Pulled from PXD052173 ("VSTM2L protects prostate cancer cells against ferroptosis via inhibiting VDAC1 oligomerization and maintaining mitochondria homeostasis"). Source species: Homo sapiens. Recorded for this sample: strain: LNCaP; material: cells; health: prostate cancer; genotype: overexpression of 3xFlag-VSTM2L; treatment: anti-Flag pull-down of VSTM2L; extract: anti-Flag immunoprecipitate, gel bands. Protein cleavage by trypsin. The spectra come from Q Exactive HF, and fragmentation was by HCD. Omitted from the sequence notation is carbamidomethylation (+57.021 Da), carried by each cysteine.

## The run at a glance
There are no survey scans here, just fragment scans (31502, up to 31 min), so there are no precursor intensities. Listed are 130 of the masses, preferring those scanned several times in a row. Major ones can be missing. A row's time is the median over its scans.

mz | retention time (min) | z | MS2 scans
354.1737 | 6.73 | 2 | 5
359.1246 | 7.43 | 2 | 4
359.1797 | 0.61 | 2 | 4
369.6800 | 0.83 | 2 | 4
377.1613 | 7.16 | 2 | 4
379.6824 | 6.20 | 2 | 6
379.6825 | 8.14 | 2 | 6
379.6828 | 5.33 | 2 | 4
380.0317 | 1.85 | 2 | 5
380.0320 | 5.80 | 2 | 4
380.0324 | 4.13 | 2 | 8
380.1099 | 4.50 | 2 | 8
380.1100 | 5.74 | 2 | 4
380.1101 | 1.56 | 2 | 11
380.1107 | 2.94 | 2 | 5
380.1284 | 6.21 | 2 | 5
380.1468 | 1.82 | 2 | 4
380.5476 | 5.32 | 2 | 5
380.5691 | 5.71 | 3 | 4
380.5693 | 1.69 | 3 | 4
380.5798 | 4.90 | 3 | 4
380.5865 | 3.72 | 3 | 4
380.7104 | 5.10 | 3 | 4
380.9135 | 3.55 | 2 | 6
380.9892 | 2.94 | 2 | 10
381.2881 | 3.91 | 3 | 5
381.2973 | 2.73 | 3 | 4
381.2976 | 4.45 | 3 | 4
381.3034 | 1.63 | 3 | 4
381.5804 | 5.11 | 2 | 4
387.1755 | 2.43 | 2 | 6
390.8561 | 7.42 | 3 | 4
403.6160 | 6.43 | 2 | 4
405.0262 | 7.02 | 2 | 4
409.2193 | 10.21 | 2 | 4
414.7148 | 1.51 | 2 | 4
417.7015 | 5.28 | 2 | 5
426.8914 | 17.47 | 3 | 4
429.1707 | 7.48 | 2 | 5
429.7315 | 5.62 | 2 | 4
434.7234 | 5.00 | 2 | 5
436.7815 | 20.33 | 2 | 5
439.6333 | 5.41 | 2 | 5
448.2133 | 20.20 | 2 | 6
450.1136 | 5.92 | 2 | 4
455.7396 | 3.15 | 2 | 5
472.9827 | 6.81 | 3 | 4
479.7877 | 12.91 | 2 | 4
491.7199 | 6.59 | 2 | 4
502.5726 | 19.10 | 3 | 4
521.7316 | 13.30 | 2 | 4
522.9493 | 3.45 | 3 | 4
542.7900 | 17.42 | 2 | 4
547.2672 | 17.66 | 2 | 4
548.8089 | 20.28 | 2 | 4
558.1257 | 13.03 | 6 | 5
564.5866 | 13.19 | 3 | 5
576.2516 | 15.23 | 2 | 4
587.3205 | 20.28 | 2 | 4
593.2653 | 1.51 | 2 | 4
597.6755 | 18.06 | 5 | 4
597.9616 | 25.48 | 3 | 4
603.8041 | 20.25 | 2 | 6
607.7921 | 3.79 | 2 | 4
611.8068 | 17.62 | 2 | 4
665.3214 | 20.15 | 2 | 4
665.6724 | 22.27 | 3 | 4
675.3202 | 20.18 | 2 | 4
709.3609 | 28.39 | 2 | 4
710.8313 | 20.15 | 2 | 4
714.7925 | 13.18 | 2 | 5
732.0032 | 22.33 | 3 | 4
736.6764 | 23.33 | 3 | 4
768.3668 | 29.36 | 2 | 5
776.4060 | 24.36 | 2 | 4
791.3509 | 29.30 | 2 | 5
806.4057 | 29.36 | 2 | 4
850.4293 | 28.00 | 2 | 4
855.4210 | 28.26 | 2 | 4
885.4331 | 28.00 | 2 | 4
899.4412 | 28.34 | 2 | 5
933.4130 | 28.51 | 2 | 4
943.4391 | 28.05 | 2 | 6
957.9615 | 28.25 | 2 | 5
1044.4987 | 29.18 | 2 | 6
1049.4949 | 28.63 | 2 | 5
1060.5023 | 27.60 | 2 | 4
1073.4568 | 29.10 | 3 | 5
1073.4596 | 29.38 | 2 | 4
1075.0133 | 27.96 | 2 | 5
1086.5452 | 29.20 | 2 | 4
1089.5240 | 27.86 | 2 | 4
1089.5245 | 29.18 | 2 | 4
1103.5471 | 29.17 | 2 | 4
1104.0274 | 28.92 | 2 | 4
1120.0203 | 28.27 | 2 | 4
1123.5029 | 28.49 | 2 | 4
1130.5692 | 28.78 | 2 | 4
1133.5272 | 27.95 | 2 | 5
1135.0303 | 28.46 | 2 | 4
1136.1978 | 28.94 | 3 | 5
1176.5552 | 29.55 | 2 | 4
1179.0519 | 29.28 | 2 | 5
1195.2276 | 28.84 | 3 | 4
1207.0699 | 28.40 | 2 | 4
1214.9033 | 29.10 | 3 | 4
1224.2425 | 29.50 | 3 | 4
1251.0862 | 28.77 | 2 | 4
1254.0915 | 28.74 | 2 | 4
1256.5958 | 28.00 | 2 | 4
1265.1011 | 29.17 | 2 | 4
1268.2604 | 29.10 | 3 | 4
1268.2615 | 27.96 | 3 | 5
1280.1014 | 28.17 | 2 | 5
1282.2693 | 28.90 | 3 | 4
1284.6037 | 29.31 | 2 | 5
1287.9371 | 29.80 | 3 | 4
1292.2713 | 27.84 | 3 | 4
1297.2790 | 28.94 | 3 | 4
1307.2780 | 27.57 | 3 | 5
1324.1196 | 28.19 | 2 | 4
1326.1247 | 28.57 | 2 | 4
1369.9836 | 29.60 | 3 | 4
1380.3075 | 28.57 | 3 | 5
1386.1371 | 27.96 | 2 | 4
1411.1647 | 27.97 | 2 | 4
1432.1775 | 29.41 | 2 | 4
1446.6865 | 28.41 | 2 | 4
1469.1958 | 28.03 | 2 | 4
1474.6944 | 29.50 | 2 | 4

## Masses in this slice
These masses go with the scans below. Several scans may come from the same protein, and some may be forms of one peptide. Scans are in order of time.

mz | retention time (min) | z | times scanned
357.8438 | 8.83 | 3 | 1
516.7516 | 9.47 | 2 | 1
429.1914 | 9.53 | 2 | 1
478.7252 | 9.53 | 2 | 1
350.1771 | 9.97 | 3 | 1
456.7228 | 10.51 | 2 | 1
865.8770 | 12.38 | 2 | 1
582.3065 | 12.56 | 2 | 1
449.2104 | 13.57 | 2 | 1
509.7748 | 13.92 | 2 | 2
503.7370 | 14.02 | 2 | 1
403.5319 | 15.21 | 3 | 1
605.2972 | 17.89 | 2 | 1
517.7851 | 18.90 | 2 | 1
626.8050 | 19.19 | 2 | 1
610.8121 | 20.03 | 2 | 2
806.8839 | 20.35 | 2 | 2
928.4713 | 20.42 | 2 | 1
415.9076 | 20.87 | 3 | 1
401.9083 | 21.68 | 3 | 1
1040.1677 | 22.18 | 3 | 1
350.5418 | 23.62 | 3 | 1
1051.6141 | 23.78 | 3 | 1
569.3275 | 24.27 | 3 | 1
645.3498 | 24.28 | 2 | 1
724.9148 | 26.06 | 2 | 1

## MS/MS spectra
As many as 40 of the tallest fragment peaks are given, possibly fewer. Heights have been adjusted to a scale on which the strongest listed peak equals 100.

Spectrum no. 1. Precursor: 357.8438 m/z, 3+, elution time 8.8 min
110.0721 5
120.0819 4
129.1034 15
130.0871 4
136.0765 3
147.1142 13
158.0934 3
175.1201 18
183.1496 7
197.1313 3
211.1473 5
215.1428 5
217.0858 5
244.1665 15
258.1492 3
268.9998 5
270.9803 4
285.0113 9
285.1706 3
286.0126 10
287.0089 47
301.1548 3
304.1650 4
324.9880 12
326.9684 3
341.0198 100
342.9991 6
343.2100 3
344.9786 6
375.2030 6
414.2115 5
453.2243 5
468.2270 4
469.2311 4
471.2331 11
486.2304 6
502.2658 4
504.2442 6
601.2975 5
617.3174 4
Shortlist:
  RGAEGPEAER (confidence 99%)
Source protein: Plakophilin-3 (PKP3, Q9Y446)
Assigned peaks: y(1)-NH3 = 158.09, y(1) = 175.12, b(3) = 285.17, y(5)++ = 301.15, y(2) = 304.17, y(3) = 375.20, b(4) = 414.21, b(5)-H2O = 453.22, b(5) = 471.23, y(4)-H2O = 486.23, y(4) = 504.24, y(5) = 601.30

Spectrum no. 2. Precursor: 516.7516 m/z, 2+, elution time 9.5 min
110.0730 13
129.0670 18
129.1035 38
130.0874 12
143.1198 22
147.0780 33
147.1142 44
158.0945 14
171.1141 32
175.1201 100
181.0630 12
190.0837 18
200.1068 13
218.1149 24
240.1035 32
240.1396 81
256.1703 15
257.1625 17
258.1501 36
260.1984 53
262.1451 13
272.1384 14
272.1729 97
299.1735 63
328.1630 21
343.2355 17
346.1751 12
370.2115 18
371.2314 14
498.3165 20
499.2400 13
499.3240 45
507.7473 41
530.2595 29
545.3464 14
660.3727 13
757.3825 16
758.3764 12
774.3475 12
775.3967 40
Shortlist:
  EQDDELRK (confidence 99%)
Source protein: Plakophilin-3 (PKP3, Q9Y446)
Assigned peaks: y(1)-H2O = 129.10, y(1)-NH3 = 130.09, y(1) = 147.11, precursor-H2O++ = 507.75, y(4) = 545.35, y(5) = 660.37, y(6)-H2O = 757.38, y(6)-NH3 = 758.38, y(6) = 775.40

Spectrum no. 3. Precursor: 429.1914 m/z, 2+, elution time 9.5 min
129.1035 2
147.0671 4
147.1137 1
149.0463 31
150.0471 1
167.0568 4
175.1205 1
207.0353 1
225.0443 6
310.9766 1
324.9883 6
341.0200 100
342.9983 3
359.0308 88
Shortlist: unassigned

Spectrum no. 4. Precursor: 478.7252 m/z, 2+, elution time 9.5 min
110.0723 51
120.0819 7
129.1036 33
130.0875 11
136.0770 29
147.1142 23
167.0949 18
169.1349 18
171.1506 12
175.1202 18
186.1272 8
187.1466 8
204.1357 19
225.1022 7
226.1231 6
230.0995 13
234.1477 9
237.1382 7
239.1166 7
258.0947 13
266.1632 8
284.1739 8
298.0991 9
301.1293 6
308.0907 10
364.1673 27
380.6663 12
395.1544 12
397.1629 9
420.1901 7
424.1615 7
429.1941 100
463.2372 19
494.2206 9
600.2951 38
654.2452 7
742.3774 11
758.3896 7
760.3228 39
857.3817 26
Shortlist:
  VPCHVCGK (confidence 99%)
Source protein: Isoform 2 of Myc-associated zinc finger protein (MAZ, P56270-2) (or a close relative)
Assigned peaks: immonium H = 110.07, y(1)-H2O = 129.10, y(1)-NH3 = 130.09, y(1) = 147.11, a(2) = 169.13, y(2) = 204.14, int. PC-CO = 230.10, int. HV = 237.14, int. PC = 258.09, int. CH = 298.10, y(3) = 364.17, y(6)++ = 380.67, int. PCH = 395.15, y(7)++ = 429.19, y(4) = 463.24, b(4) = 494.22, y(5) = 600.30, y(6) = 760.32, y(7) = 857.38

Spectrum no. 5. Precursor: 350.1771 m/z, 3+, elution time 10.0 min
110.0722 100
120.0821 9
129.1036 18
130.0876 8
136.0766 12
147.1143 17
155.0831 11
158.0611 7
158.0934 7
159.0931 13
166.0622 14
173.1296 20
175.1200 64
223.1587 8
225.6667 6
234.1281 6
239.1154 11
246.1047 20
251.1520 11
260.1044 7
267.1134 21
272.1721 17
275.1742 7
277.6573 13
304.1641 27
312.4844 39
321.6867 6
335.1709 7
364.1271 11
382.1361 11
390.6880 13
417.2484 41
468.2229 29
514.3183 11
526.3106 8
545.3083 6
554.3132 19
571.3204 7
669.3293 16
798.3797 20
Shortlist:
  LHEDHLER (confidence 99%)
Source protein: Exosome complex component RRP41 (EXOSC4, Q9NPD3)
Assigned peaks: immonium H = 110.07, y(1)-NH3 = 158.09, y(1) = 175.12, a(2) = 223.16, b(2) = 251.15, y(4)++ = 277.66, y(2) = 304.16, y(7)+++ = 312.48, y(5)++ = 335.17, int. HED-H2O = 364.13, int. HED = 382.14, y(6)-H2O++ = 390.69, y(3) = 417.25, y(7)++ = 468.22, y(4) = 554.31, y(5) = 669.33, y(6) = 798.38

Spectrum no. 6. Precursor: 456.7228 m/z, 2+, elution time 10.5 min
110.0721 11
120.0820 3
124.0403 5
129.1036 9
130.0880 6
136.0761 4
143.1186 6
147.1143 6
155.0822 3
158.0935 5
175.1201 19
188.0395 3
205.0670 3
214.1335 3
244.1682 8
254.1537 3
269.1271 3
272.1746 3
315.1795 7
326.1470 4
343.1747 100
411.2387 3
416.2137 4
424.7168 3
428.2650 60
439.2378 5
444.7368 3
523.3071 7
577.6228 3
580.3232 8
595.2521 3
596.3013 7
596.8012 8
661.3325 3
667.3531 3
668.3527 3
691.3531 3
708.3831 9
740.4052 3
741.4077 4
Shortlist:
  GM(+15.99)QGPPGPR (confidence 99%)
Source protein: pre-mRNA 3' end processing protein WDR33 (WDR33, Q9C0J8)
Assigned peaks: y(1)-NH3 = 158.09, y(1) = 175.12, b(2) = 205.07, b(3)-CH4SO = 269.13, y(2) = 272.17, b(4)-CH4SO = 326.15, y(5) = 523.31, y(6) = 580.32, y(7)-NH3 = 691.35, y(7) = 708.38

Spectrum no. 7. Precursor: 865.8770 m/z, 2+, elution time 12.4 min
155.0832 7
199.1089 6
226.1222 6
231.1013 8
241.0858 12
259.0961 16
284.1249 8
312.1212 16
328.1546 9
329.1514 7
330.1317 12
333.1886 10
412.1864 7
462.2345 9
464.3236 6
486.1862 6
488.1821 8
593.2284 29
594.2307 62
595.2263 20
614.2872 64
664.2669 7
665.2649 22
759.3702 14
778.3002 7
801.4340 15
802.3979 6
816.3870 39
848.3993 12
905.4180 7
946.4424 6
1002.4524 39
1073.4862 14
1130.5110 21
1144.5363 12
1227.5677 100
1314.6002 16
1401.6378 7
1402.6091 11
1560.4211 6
Shortlist:
  EEASSPGAGEGPAEEGTR (confidence 99%)
Source protein: Protein FAM83H (FAM83H, Q6ZRV2)
Assigned peaks: int. PG = 155.08, int. PGA = 226.12, a(2) = 231.10, b(2)-H2O = 241.09, b(2) = 259.10, int. EGP = 284.12, b(3)-H2O = 312.12, b(3) = 330.13, y(3) = 333.19, int. PGAGE = 412.19, y(4) = 462.23, b(5)-H2O = 486.19, y(13)++ = 614.29, y(7) = 759.37, y(8) = 816.39, y(10) = 1002.45, y(11) = 1073.49, y(12) = 1130.51, y(13) = 1227.57, y(14) = 1314.60, y(15) = 1401.64

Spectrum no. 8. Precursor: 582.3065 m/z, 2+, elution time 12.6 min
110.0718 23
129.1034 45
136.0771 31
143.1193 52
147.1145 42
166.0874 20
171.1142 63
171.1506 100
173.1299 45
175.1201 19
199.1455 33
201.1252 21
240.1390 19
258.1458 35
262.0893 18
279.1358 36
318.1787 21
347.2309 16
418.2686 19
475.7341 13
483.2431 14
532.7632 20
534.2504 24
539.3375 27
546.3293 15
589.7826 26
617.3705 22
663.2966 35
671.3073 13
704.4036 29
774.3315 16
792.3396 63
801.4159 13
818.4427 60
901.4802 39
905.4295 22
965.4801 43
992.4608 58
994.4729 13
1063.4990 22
Shortlist:
  VVM(+15.99)NSAQASIK (confidence 99%)
Source protein: Endosome-associated-trafficking regulator 1 (ENTR1, Q96C92)
Assigned peaks: y(1)-H2O = 129.10, y(1) = 147.11, a(2) = 171.15, b(2) = 199.15, y(3) = 347.23, y(4) = 418.27, y(9)++ = 483.24, y(5) = 546.33, y(6) = 617.37, y(7) = 704.40, y(8)-NH3 = 801.42, y(8) = 818.44, y(9)-CH4SO = 901.48, y(9) = 965.48

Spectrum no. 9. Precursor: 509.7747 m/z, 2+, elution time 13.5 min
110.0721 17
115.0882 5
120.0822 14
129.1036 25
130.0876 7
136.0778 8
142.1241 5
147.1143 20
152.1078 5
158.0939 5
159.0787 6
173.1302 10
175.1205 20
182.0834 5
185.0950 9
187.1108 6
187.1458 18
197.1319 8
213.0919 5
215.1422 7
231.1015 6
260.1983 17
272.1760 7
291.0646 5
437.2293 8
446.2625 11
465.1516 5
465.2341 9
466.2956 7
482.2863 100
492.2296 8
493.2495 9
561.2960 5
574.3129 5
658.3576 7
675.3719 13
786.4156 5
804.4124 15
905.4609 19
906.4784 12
Shortlist:
  LTETQGELK (confidence 99%)
Source protein: Small kinetochore-associated protein (KNSTRN, Q9Y448)
Assigned peaks: y(1)-H2O = 129.10, y(1)-NH3 = 130.09, y(1) = 147.11, a(2) = 187.15, b(2)-H2O = 197.13, b(2) = 215.14, y(2) = 260.20, y(4) = 446.26, y(6) = 675.37, y(7) = 804.41, y(8) = 905.46

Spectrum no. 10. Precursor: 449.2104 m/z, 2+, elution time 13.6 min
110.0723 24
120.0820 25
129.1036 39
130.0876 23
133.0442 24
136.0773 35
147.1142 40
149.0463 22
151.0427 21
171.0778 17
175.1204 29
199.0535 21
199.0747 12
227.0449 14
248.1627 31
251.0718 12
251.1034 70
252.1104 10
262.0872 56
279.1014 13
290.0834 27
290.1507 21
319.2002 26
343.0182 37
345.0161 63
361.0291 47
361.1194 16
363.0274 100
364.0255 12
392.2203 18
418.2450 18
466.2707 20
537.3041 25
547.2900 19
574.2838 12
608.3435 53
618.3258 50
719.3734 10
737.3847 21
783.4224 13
Shortlist:
  CEAAFATK (confidence 99%)
Source protein: Isoform 2 of Myc-associated zinc finger protein (MAZ, P56270-2) (or a close relative)
Assigned peaks: immonium F = 120.08, y(1)-H2O = 129.10, y(1)-NH3 = 130.09, a(1) = 133.04, y(1) = 147.11, y(2) = 248.16, a(2) = 262.09, b(2) = 290.08, int. AAF = 290.15, y(3) = 319.20, b(3) = 361.12, y(4) = 466.27, y(5) = 537.30, y(6) = 608.34, y(7)-H2O = 719.37, y(7) = 737.38

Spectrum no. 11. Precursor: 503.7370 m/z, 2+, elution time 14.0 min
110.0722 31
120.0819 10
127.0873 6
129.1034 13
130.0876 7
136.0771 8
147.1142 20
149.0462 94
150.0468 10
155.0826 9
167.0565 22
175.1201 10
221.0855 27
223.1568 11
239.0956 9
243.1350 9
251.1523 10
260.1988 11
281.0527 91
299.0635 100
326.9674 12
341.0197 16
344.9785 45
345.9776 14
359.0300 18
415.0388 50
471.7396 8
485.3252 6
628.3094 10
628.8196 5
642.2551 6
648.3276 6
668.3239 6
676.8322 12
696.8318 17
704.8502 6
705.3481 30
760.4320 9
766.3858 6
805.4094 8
Shortlist:
  HLEM(+15.99)DAFK (confidence 90%)
Source protein: Protein FAM83H (FAM83H, Q6ZRV2)
Assigned peaks: immonium H = 110.07, immonium F = 120.08, y(1)-H2O = 129.10, y(1)-NH3 = 130.09, y(1) = 147.11, a(2) = 223.16, b(2) = 251.15, precursor-CH4SO++ = 471.74, b(5) = 642.26, y(7)-CH4SO = 805.41

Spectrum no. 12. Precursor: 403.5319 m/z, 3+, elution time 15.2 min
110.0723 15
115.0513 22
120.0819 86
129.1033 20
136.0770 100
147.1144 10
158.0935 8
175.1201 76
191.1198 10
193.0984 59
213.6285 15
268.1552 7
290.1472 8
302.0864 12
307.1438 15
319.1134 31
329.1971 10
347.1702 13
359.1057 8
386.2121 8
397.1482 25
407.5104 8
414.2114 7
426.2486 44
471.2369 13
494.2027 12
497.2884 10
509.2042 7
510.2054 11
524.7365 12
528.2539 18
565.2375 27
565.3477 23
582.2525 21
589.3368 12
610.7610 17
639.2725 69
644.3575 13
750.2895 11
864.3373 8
Shortlist:
  HGSDPAFAPGPR (confidence 99%)
Source protein: Protein FAM83H (FAM83H, Q6ZRV2)
Assigned peaks: immonium H = 110.07, immonium F = 120.08, y(1)-NH3 = 158.09, y(1) = 175.12, y(4)++ = 213.63, y(3) = 329.20, b(4) = 397.15, y(4) = 426.25, b(5) = 494.20, y(5) = 497.29, b(6) = 565.24, y(6) = 644.36

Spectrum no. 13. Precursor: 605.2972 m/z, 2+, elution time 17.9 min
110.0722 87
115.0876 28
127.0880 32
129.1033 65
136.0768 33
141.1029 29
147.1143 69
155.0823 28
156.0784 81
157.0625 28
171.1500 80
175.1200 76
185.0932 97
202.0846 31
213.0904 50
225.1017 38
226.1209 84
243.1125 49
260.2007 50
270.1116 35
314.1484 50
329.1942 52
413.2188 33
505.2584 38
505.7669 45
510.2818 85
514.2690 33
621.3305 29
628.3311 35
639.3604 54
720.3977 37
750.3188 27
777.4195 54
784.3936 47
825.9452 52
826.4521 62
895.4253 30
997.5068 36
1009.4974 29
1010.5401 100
Shortlist:
  DPGGGAGAITVASH (confidence 99%)
Source protein: Protein FAM83H (FAM83H, Q6ZRV2)
Assigned peaks: immonium H = 110.07, y(1) = 156.08, a(2) = 185.09, b(2) = 213.09, y(2)-H2O = 225.10, y(2) = 243.11, b(3) = 270.11, y(3) = 314.15, y(4) = 413.22, y(5) = 514.27, y(9) = 826.45, y(12) = 997.51

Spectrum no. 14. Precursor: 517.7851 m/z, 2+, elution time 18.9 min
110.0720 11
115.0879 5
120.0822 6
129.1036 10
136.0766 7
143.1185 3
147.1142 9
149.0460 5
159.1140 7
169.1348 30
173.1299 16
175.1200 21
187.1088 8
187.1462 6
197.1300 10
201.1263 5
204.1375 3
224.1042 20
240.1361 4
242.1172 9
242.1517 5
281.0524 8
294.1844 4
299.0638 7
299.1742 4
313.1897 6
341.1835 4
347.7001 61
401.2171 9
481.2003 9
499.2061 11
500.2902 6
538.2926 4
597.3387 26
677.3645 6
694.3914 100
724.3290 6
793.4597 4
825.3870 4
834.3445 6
Shortlist:
  GSPVPPVPER (confidence 99%)
Source protein: Protein FAM83H (FAM83H, Q6ZRV2)
Assigned peaks: int. PV-CO = 169.13, y(1) = 175.12, int. PV = 197.13, b(3)-H2O = 224.10, b(3) = 242.12, int. PVP = 294.18, y(5)++ = 299.17, a(4) = 313.19, b(4) = 341.18, y(6)++ = 347.70, y(3) = 401.22, y(4) = 500.29, y(5) = 597.34, y(6)-NH3 = 677.36, y(6) = 694.39, y(7) = 793.46

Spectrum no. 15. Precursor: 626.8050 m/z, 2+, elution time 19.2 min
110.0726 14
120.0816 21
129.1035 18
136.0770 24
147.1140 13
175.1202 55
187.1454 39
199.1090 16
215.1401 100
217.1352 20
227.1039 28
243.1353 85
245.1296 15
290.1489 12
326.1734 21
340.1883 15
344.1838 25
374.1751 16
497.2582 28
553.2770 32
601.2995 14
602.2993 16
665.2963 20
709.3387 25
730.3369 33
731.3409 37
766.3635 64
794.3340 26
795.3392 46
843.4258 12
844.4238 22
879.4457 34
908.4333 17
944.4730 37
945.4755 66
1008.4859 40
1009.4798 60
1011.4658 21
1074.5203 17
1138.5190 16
Shortlist:
  FPELGPDGHQR (confidence 99%)
Source protein: Protein FAM83H (FAM83H, Q6ZRV2)
Assigned peaks: immonium H = 110.07, immonium F = 120.08, y(1) = 175.12, a(2) = 217.14, b(2) = 245.13, int. PEL = 340.19, b(3) = 374.18, y(4) = 497.26, y(10)++ = 553.28, y(6) = 709.34, y(7) = 766.36, y(8) = 879.45, y(9) = 1008.49

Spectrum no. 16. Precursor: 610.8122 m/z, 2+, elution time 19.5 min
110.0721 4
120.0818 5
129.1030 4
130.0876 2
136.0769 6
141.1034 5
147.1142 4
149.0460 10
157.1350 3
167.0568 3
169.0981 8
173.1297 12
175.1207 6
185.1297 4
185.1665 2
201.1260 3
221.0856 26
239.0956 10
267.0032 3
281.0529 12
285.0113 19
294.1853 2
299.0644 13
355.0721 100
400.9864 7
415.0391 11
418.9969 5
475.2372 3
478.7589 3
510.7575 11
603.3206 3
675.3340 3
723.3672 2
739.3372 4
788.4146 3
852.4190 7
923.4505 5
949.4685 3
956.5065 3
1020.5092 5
Shortlist:
  SIPALSM(+15.99)ETQK (confidence 99%)
Source protein: Chromosome alignment-maintaining phosphoprotein 1 (CHAMP1, Q96JM3)
Assigned peaks: y(1)-H2O = 129.10, y(1)-NH3 = 130.09, y(1) = 147.11, a(2) = 173.13, b(2) = 201.13, y(9)-CH4SO++ = 478.76, y(9)++ = 510.76, y(6)-CH4SO = 675.33, y(6) = 739.34, y(7)-CH4SO = 788.41, y(7) = 852.42, y(8) = 923.45, y(9)-CH4SO = 956.51, y(9) = 1020.51

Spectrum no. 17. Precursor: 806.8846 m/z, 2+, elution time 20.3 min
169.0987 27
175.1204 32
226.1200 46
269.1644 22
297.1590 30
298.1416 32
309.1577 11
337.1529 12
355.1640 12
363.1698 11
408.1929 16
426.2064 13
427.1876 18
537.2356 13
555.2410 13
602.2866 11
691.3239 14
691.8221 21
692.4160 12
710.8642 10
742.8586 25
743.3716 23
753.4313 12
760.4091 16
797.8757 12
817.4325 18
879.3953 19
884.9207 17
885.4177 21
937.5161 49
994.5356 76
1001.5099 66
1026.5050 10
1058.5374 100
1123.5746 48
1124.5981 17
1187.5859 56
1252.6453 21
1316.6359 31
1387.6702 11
Shortlist:
  AGPAEEGPSGPM(+15.99)EVLR (confidence 99%)
Source protein: Protein FAM83H (FAM83H, Q6ZRV2)
Assigned peaks: int. PA = 169.10, y(1) = 175.12, b(3) = 226.12, a(4) = 269.16, b(4) = 297.16, int. PAE = 298.14, int. GPAE = 355.16, b(5)-H2O = 408.19, b(5) = 426.21, int. PAEE = 427.19, b(6)-H2O = 537.24, b(6) = 555.24, b(8)-H2O = 691.32, y(14)-CH4SO++ = 710.86, y(14)++ = 742.86, y(6)-NH3 = 743.37, y(7)-CH4SO = 753.43, y(6) = 760.41, precursor-H2O++ = 797.88, y(7) = 817.43, y(9)-CH4SO = 937.52, y(10)-CH4SO = 994.54, y(9) = 1001.51, y(10) = 1058.54, y(11) = 1187.59, y(12) = 1316.64, y(13) = 1387.67

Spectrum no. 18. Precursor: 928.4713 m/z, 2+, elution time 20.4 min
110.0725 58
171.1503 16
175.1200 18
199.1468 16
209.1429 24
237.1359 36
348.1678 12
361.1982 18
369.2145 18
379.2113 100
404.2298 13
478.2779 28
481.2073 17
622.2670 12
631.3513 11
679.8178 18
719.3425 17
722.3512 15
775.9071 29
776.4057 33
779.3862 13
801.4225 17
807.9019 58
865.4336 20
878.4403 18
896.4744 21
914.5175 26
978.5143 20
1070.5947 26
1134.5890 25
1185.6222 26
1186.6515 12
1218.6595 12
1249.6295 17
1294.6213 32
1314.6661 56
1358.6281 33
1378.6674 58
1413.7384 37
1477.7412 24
Shortlist:
  LQHVEDGVLSM(+15.99)QVASAR (confidence 99%)
Source protein: Cytoskeleton-associated protein 4 (CKAP4, Q07065)
Assigned peaks: immonium H = 110.07, y(1) = 175.12, int. HV-CO = 209.14, int. HV = 237.14, b(3)-H2O = 361.20, b(3) = 379.21, y(4) = 404.23, b(4) = 478.28, int. HVED = 481.21, y(6) = 631.35, b(6) = 722.35, y(15)-CH4SO++ = 775.91, y(15)-CH4SO++ iso1 = 776.41, b(7) = 779.39, y(8)-CH4SO = 801.42, y(15)++ = 807.90, y(8) = 865.43, b(8) = 878.44, precursor-CH4SO++ = 896.47, y(9) = 978.51, y(11)-CH4SO = 1070.59, y(11) = 1134.59, y(12)-CH4SO = 1185.62, y(12) = 1249.63, y(13)-CH4SO = 1314.67, y(13) = 1378.67, y(14)-CH4SO = 1413.74, y(14) = 1477.74

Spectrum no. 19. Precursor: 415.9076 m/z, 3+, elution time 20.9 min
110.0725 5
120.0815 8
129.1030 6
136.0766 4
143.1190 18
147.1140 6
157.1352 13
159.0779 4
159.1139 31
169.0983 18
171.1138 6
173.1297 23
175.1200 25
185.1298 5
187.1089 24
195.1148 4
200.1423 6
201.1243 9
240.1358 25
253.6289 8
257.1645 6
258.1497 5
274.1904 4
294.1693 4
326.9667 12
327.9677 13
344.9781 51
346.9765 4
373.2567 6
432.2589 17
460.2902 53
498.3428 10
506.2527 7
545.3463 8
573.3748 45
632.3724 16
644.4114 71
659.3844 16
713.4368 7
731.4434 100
Shortlist:
  RHPDLEPILR (confidence 90%)
Source protein: Zinc finger CCHC domain-containing protein 2 (ZCCHC2, Q9C0B9)
Assigned peaks: immonium H = 110.07, y(1) = 175.12, b(3)-H2O++ = 187.11, b(4)++ = 253.63, b(2) = 294.17, y(4) = 498.34, b(4) = 506.25
Likely also present: VSALSVVR (2+, m/z 415.76): y(2) = 274.19, y(3) = 373.26, y(4) = 460.29, y(5) = 573.37, y(6) = 644.41, y(7) = 731.44

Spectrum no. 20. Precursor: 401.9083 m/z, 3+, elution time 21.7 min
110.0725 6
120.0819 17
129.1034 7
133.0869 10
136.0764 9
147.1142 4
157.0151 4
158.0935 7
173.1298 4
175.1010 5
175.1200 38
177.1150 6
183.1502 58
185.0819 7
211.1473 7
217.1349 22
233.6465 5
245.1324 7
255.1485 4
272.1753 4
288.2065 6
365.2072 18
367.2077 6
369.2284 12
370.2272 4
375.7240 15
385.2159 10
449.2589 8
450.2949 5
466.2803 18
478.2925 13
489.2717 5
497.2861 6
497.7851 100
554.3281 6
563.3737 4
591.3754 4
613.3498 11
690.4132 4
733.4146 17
Shortlist:
  RAHLLFPPPR (confidence 99%)
Source protein: Protein FAM83H (FAM83H, Q6ZRV2)
Assigned peaks: immonium H = 110.07, immonium F = 120.08, y(1)-NH3 = 158.09, y(1) = 175.12, y(4)++ = 233.65, y(2)-NH3 = 255.15, y(2) = 272.18, b(3) = 365.21, y(3) = 369.23, y(4)-NH3 = 449.26, a(4) = 450.29, y(4) = 466.28, b(4) = 478.29, b(5) = 591.38, y(5) = 613.35

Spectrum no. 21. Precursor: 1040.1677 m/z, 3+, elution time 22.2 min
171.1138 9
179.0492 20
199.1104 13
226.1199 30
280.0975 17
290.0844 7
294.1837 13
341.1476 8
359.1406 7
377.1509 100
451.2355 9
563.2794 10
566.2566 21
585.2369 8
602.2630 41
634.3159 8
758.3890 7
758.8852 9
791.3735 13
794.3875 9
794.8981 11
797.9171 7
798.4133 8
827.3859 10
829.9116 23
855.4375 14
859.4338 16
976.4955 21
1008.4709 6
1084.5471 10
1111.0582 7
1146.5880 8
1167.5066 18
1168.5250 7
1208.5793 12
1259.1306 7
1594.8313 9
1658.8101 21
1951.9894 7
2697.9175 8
Shortlist:
  TPAQLAGHM(+15.99)QTHLGGAAPPVPGDAPQPQPTC (confidence 90%)
Source protein: Isoform 2 of Myc-associated zinc finger protein (MAZ, P56270-2)
Assigned peaks: a(2) = 171.11, y(1) = 179.05, b(2) = 199.11, int. PQ = 226.12, y(2) = 280.10, int. PPV = 294.18, int. PGDA = 341.15, y(3)-H2O = 359.14, y(3) = 377.15, int. PQPQ = 451.24, int. PGDAPQ = 566.26, y(5)-NH3 = 585.24, y(5) = 602.26, b(8)-H2O = 758.39, b(16)++ = 794.39, y(7) = 827.39, b(17)++ = 829.91, b(20)++ = 976.50, b(23)++ = 1111.06, y(11) = 1167.51, b(26)++ = 1259.13, b(17) = 1658.81, b(20) = 1951.99

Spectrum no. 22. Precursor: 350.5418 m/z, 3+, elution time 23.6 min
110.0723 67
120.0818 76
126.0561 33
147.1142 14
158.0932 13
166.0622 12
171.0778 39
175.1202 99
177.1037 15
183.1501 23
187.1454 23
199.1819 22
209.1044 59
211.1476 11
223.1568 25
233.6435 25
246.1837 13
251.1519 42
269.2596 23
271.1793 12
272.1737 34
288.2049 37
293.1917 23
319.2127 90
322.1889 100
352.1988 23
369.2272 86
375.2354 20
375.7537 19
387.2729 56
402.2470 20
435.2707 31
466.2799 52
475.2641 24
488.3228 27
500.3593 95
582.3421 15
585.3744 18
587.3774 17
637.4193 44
Shortlist:
  AHLLFPPPR at M+2 (confidence 99%)
Source protein: Protein FAM83H (FAM83H, Q6ZRV2)
Assigned peaks: immonium H = 110.07, immonium F = 120.08, y(1)-NH3 = 158.09, y(1) = 175.12, b(2) = 209.10, int. HL-CO = 223.16, y(4)++ = 233.64, int. HL = 251.15, y(2) = 272.17, b(3) = 322.19, y(3)-NH3 = 352.20, y(3) = 369.23, b(4) = 435.27, y(4) = 466.28, b(5) = 582.34

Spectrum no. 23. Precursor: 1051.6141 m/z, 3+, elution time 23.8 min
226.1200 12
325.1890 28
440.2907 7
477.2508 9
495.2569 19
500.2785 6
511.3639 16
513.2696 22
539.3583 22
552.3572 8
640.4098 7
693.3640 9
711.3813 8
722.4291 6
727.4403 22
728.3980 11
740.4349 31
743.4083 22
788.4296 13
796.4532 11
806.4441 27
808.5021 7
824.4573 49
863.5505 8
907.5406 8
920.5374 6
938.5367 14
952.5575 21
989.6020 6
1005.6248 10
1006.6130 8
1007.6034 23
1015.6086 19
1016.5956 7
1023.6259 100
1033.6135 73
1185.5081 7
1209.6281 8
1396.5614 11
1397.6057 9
Shortlist: unassigned

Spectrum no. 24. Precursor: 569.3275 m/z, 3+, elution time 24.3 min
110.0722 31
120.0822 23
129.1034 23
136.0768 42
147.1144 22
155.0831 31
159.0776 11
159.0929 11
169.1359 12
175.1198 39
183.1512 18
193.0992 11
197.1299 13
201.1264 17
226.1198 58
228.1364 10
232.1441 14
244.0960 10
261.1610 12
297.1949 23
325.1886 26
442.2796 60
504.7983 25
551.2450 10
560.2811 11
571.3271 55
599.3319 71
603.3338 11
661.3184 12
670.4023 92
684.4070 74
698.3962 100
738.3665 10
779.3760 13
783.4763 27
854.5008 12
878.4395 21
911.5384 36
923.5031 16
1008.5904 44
Shortlist:
  SR(+14.02)GVGGAVPGAVLEPVAR (confidence 80%)
Source protein: Plakophilin-3 (PKP3, Q9Y446), if the peptide is right
Assigned peaks: int. PG = 155.08, int. VP-CO = 169.14, y(1) = 175.12, int. VP = 197.13, int. PGA = 226.12, int. GAV = 228.14, int. GAVP = 325.19, y(4) = 442.28, y(10)++ = 504.80, y(5) = 571.33, b(7) = 599.33, a(8) = 670.40, y(6) = 684.41, b(8) = 698.40, y(7) = 783.48, y(9) = 911.54, b(11) = 923.50, y(10) = 1008.59

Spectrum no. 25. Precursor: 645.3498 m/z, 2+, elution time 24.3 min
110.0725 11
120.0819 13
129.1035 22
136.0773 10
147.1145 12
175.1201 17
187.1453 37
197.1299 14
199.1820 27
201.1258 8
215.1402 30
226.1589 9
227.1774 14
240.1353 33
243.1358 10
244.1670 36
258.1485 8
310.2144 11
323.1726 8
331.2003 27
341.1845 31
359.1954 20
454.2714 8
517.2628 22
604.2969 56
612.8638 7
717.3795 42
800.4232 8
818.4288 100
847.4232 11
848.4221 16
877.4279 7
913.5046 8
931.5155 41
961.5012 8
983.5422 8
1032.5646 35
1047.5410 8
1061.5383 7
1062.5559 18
Shortlist:
  GSLTLTISGESPK (confidence 99%)
Source protein: Protein FAM83H (FAM83H, Q6ZRV2)
Assigned peaks: y(1)-H2O = 129.10, y(1) = 147.11, int. LT-CO = 187.15, int. LT-H2O = 197.13, int. SL = 201.13, int. LT = 215.14, b(3)-H2O = 240.14, y(2) = 244.17, b(3) = 258.15, y(3) = 331.20, b(4)-H2O = 341.18, b(4) = 359.20, b(5)-H2O = 454.27, y(5) = 517.26, y(6) = 604.30, y(7) = 717.38, y(8)-H2O = 800.42, y(8) = 818.43, y(9)-H2O = 913.50, y(9) = 931.52, y(10) = 1032.56

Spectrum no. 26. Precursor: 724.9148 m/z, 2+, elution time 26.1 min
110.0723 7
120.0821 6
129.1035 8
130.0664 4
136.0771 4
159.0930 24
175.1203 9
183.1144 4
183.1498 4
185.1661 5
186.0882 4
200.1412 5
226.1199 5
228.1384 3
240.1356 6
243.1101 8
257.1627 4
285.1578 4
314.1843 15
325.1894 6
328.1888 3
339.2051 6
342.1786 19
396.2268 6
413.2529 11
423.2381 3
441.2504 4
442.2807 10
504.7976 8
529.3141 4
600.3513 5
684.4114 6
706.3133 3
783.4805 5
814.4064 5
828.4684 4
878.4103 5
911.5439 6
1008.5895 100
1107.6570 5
Shortlist:
  GVGGAVPGAVLEPVAR (confidence 90%)
Source protein: Plakophilin-3 (PKP3, Q9Y446)
Assigned peaks: a(2) = 129.10, y(1) = 175.12, int. GGA = 186.09, int. PGA = 226.12, int. GAV = 228.14, int. VGGA = 285.16, a(5) = 314.18, int. GAVP = 325.19, b(5) = 342.18, a(6) = 413.25, b(6)-H2O = 423.24, b(6) = 441.25, y(4) = 442.28, y(10)++ = 504.80, y(6) = 684.41, y(7) = 783.48, y(9) = 911.54, y(10) = 1008.59, y(11) = 1107.66

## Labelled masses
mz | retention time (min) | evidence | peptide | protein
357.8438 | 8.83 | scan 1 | RGAEGPEAER | PKP3
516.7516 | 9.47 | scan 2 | EQDDELRK | PKP3
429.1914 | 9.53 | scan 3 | unassigned | -
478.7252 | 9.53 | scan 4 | VPCHVCGK | MAZ (or a close relative)
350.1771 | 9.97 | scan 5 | LHEDHLER | EXOSC4
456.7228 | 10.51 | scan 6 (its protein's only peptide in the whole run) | GM(+15.99)QGPPGPR | WDR33 (rests on one peptide)
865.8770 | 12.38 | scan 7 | EEASSPGAGEGPAEEGTR | FAM83H
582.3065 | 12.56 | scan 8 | VVM(+15.99)NSAQASIK | ENTR1
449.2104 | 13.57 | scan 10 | CEAAFATK | MAZ (or a close relative)
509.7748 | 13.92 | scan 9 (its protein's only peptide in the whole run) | LTETQGELK | KNSTRN (rests on one peptide)
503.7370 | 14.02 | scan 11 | HLEM(+15.99)DAFK | FAM83H
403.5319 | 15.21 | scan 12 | HGSDPAFAPGPR | FAM83H
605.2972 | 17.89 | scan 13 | DPGGGAGAITVASH | FAM83H
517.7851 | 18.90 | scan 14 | GSPVPPVPER | FAM83H
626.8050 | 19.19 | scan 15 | FPELGPDGHQR | FAM83H
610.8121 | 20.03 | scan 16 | SIPALSM(+15.99)ETQK | CHAMP1
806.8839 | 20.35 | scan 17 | AGPAEEGPSGPM(+15.99)EVLR | FAM83H
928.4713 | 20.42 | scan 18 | LQHVEDGVLSM(+15.99)QVASAR | CKAP4
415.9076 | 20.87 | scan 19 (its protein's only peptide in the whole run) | RHPDLEPILR | ZCCHC2 (rests on one peptide)
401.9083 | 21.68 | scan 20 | RAHLLFPPPR | FAM83H
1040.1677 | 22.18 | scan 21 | TPAQLAGHM(+15.99)QTHLGGAAPPVPGDAPQPQPTC | MAZ
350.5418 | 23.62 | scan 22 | AHLLFPPPR at M+2 | FAM83H
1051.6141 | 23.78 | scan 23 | unassigned | -
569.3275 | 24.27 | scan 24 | SR(+14.02)GVGGAVPGAVLEPVAR (uncertain) | PKP3, if the peptide is right
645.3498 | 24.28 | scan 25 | GSLTLTISGESPK | FAM83H
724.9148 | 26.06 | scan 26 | GVGGAVPGAVLEPVAR | PKP3

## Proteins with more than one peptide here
- Scans 1, 2 and 26: 3 peptides of Plakophilin-3 (PKP3, Q9Y446). These scans cover residues 31-40, 262-277 and 414-421 of its 797 residues. Scan 24 may belong here too.
- Scans 4, 10 and 21: 3 peptides of Isoform 2 of Myc-associated zinc finger protein (MAZ, P56270-2). These scans cover residues 371-378, 392-399 and 463-493 of its 493 residues. 2 of the peptides could also come from a close relative.
- Scans 7, 11, 12, 13, 14, 15, 17, 20, 22 and 25: 10 peptides of Protein FAM83H (FAM83H, Q6ZRV2). These scans cover residues 325-334, 401-408, 497-507, 521-532, 747-760, 913-922, 935-963 and 1143-1160 of its 1179 residues.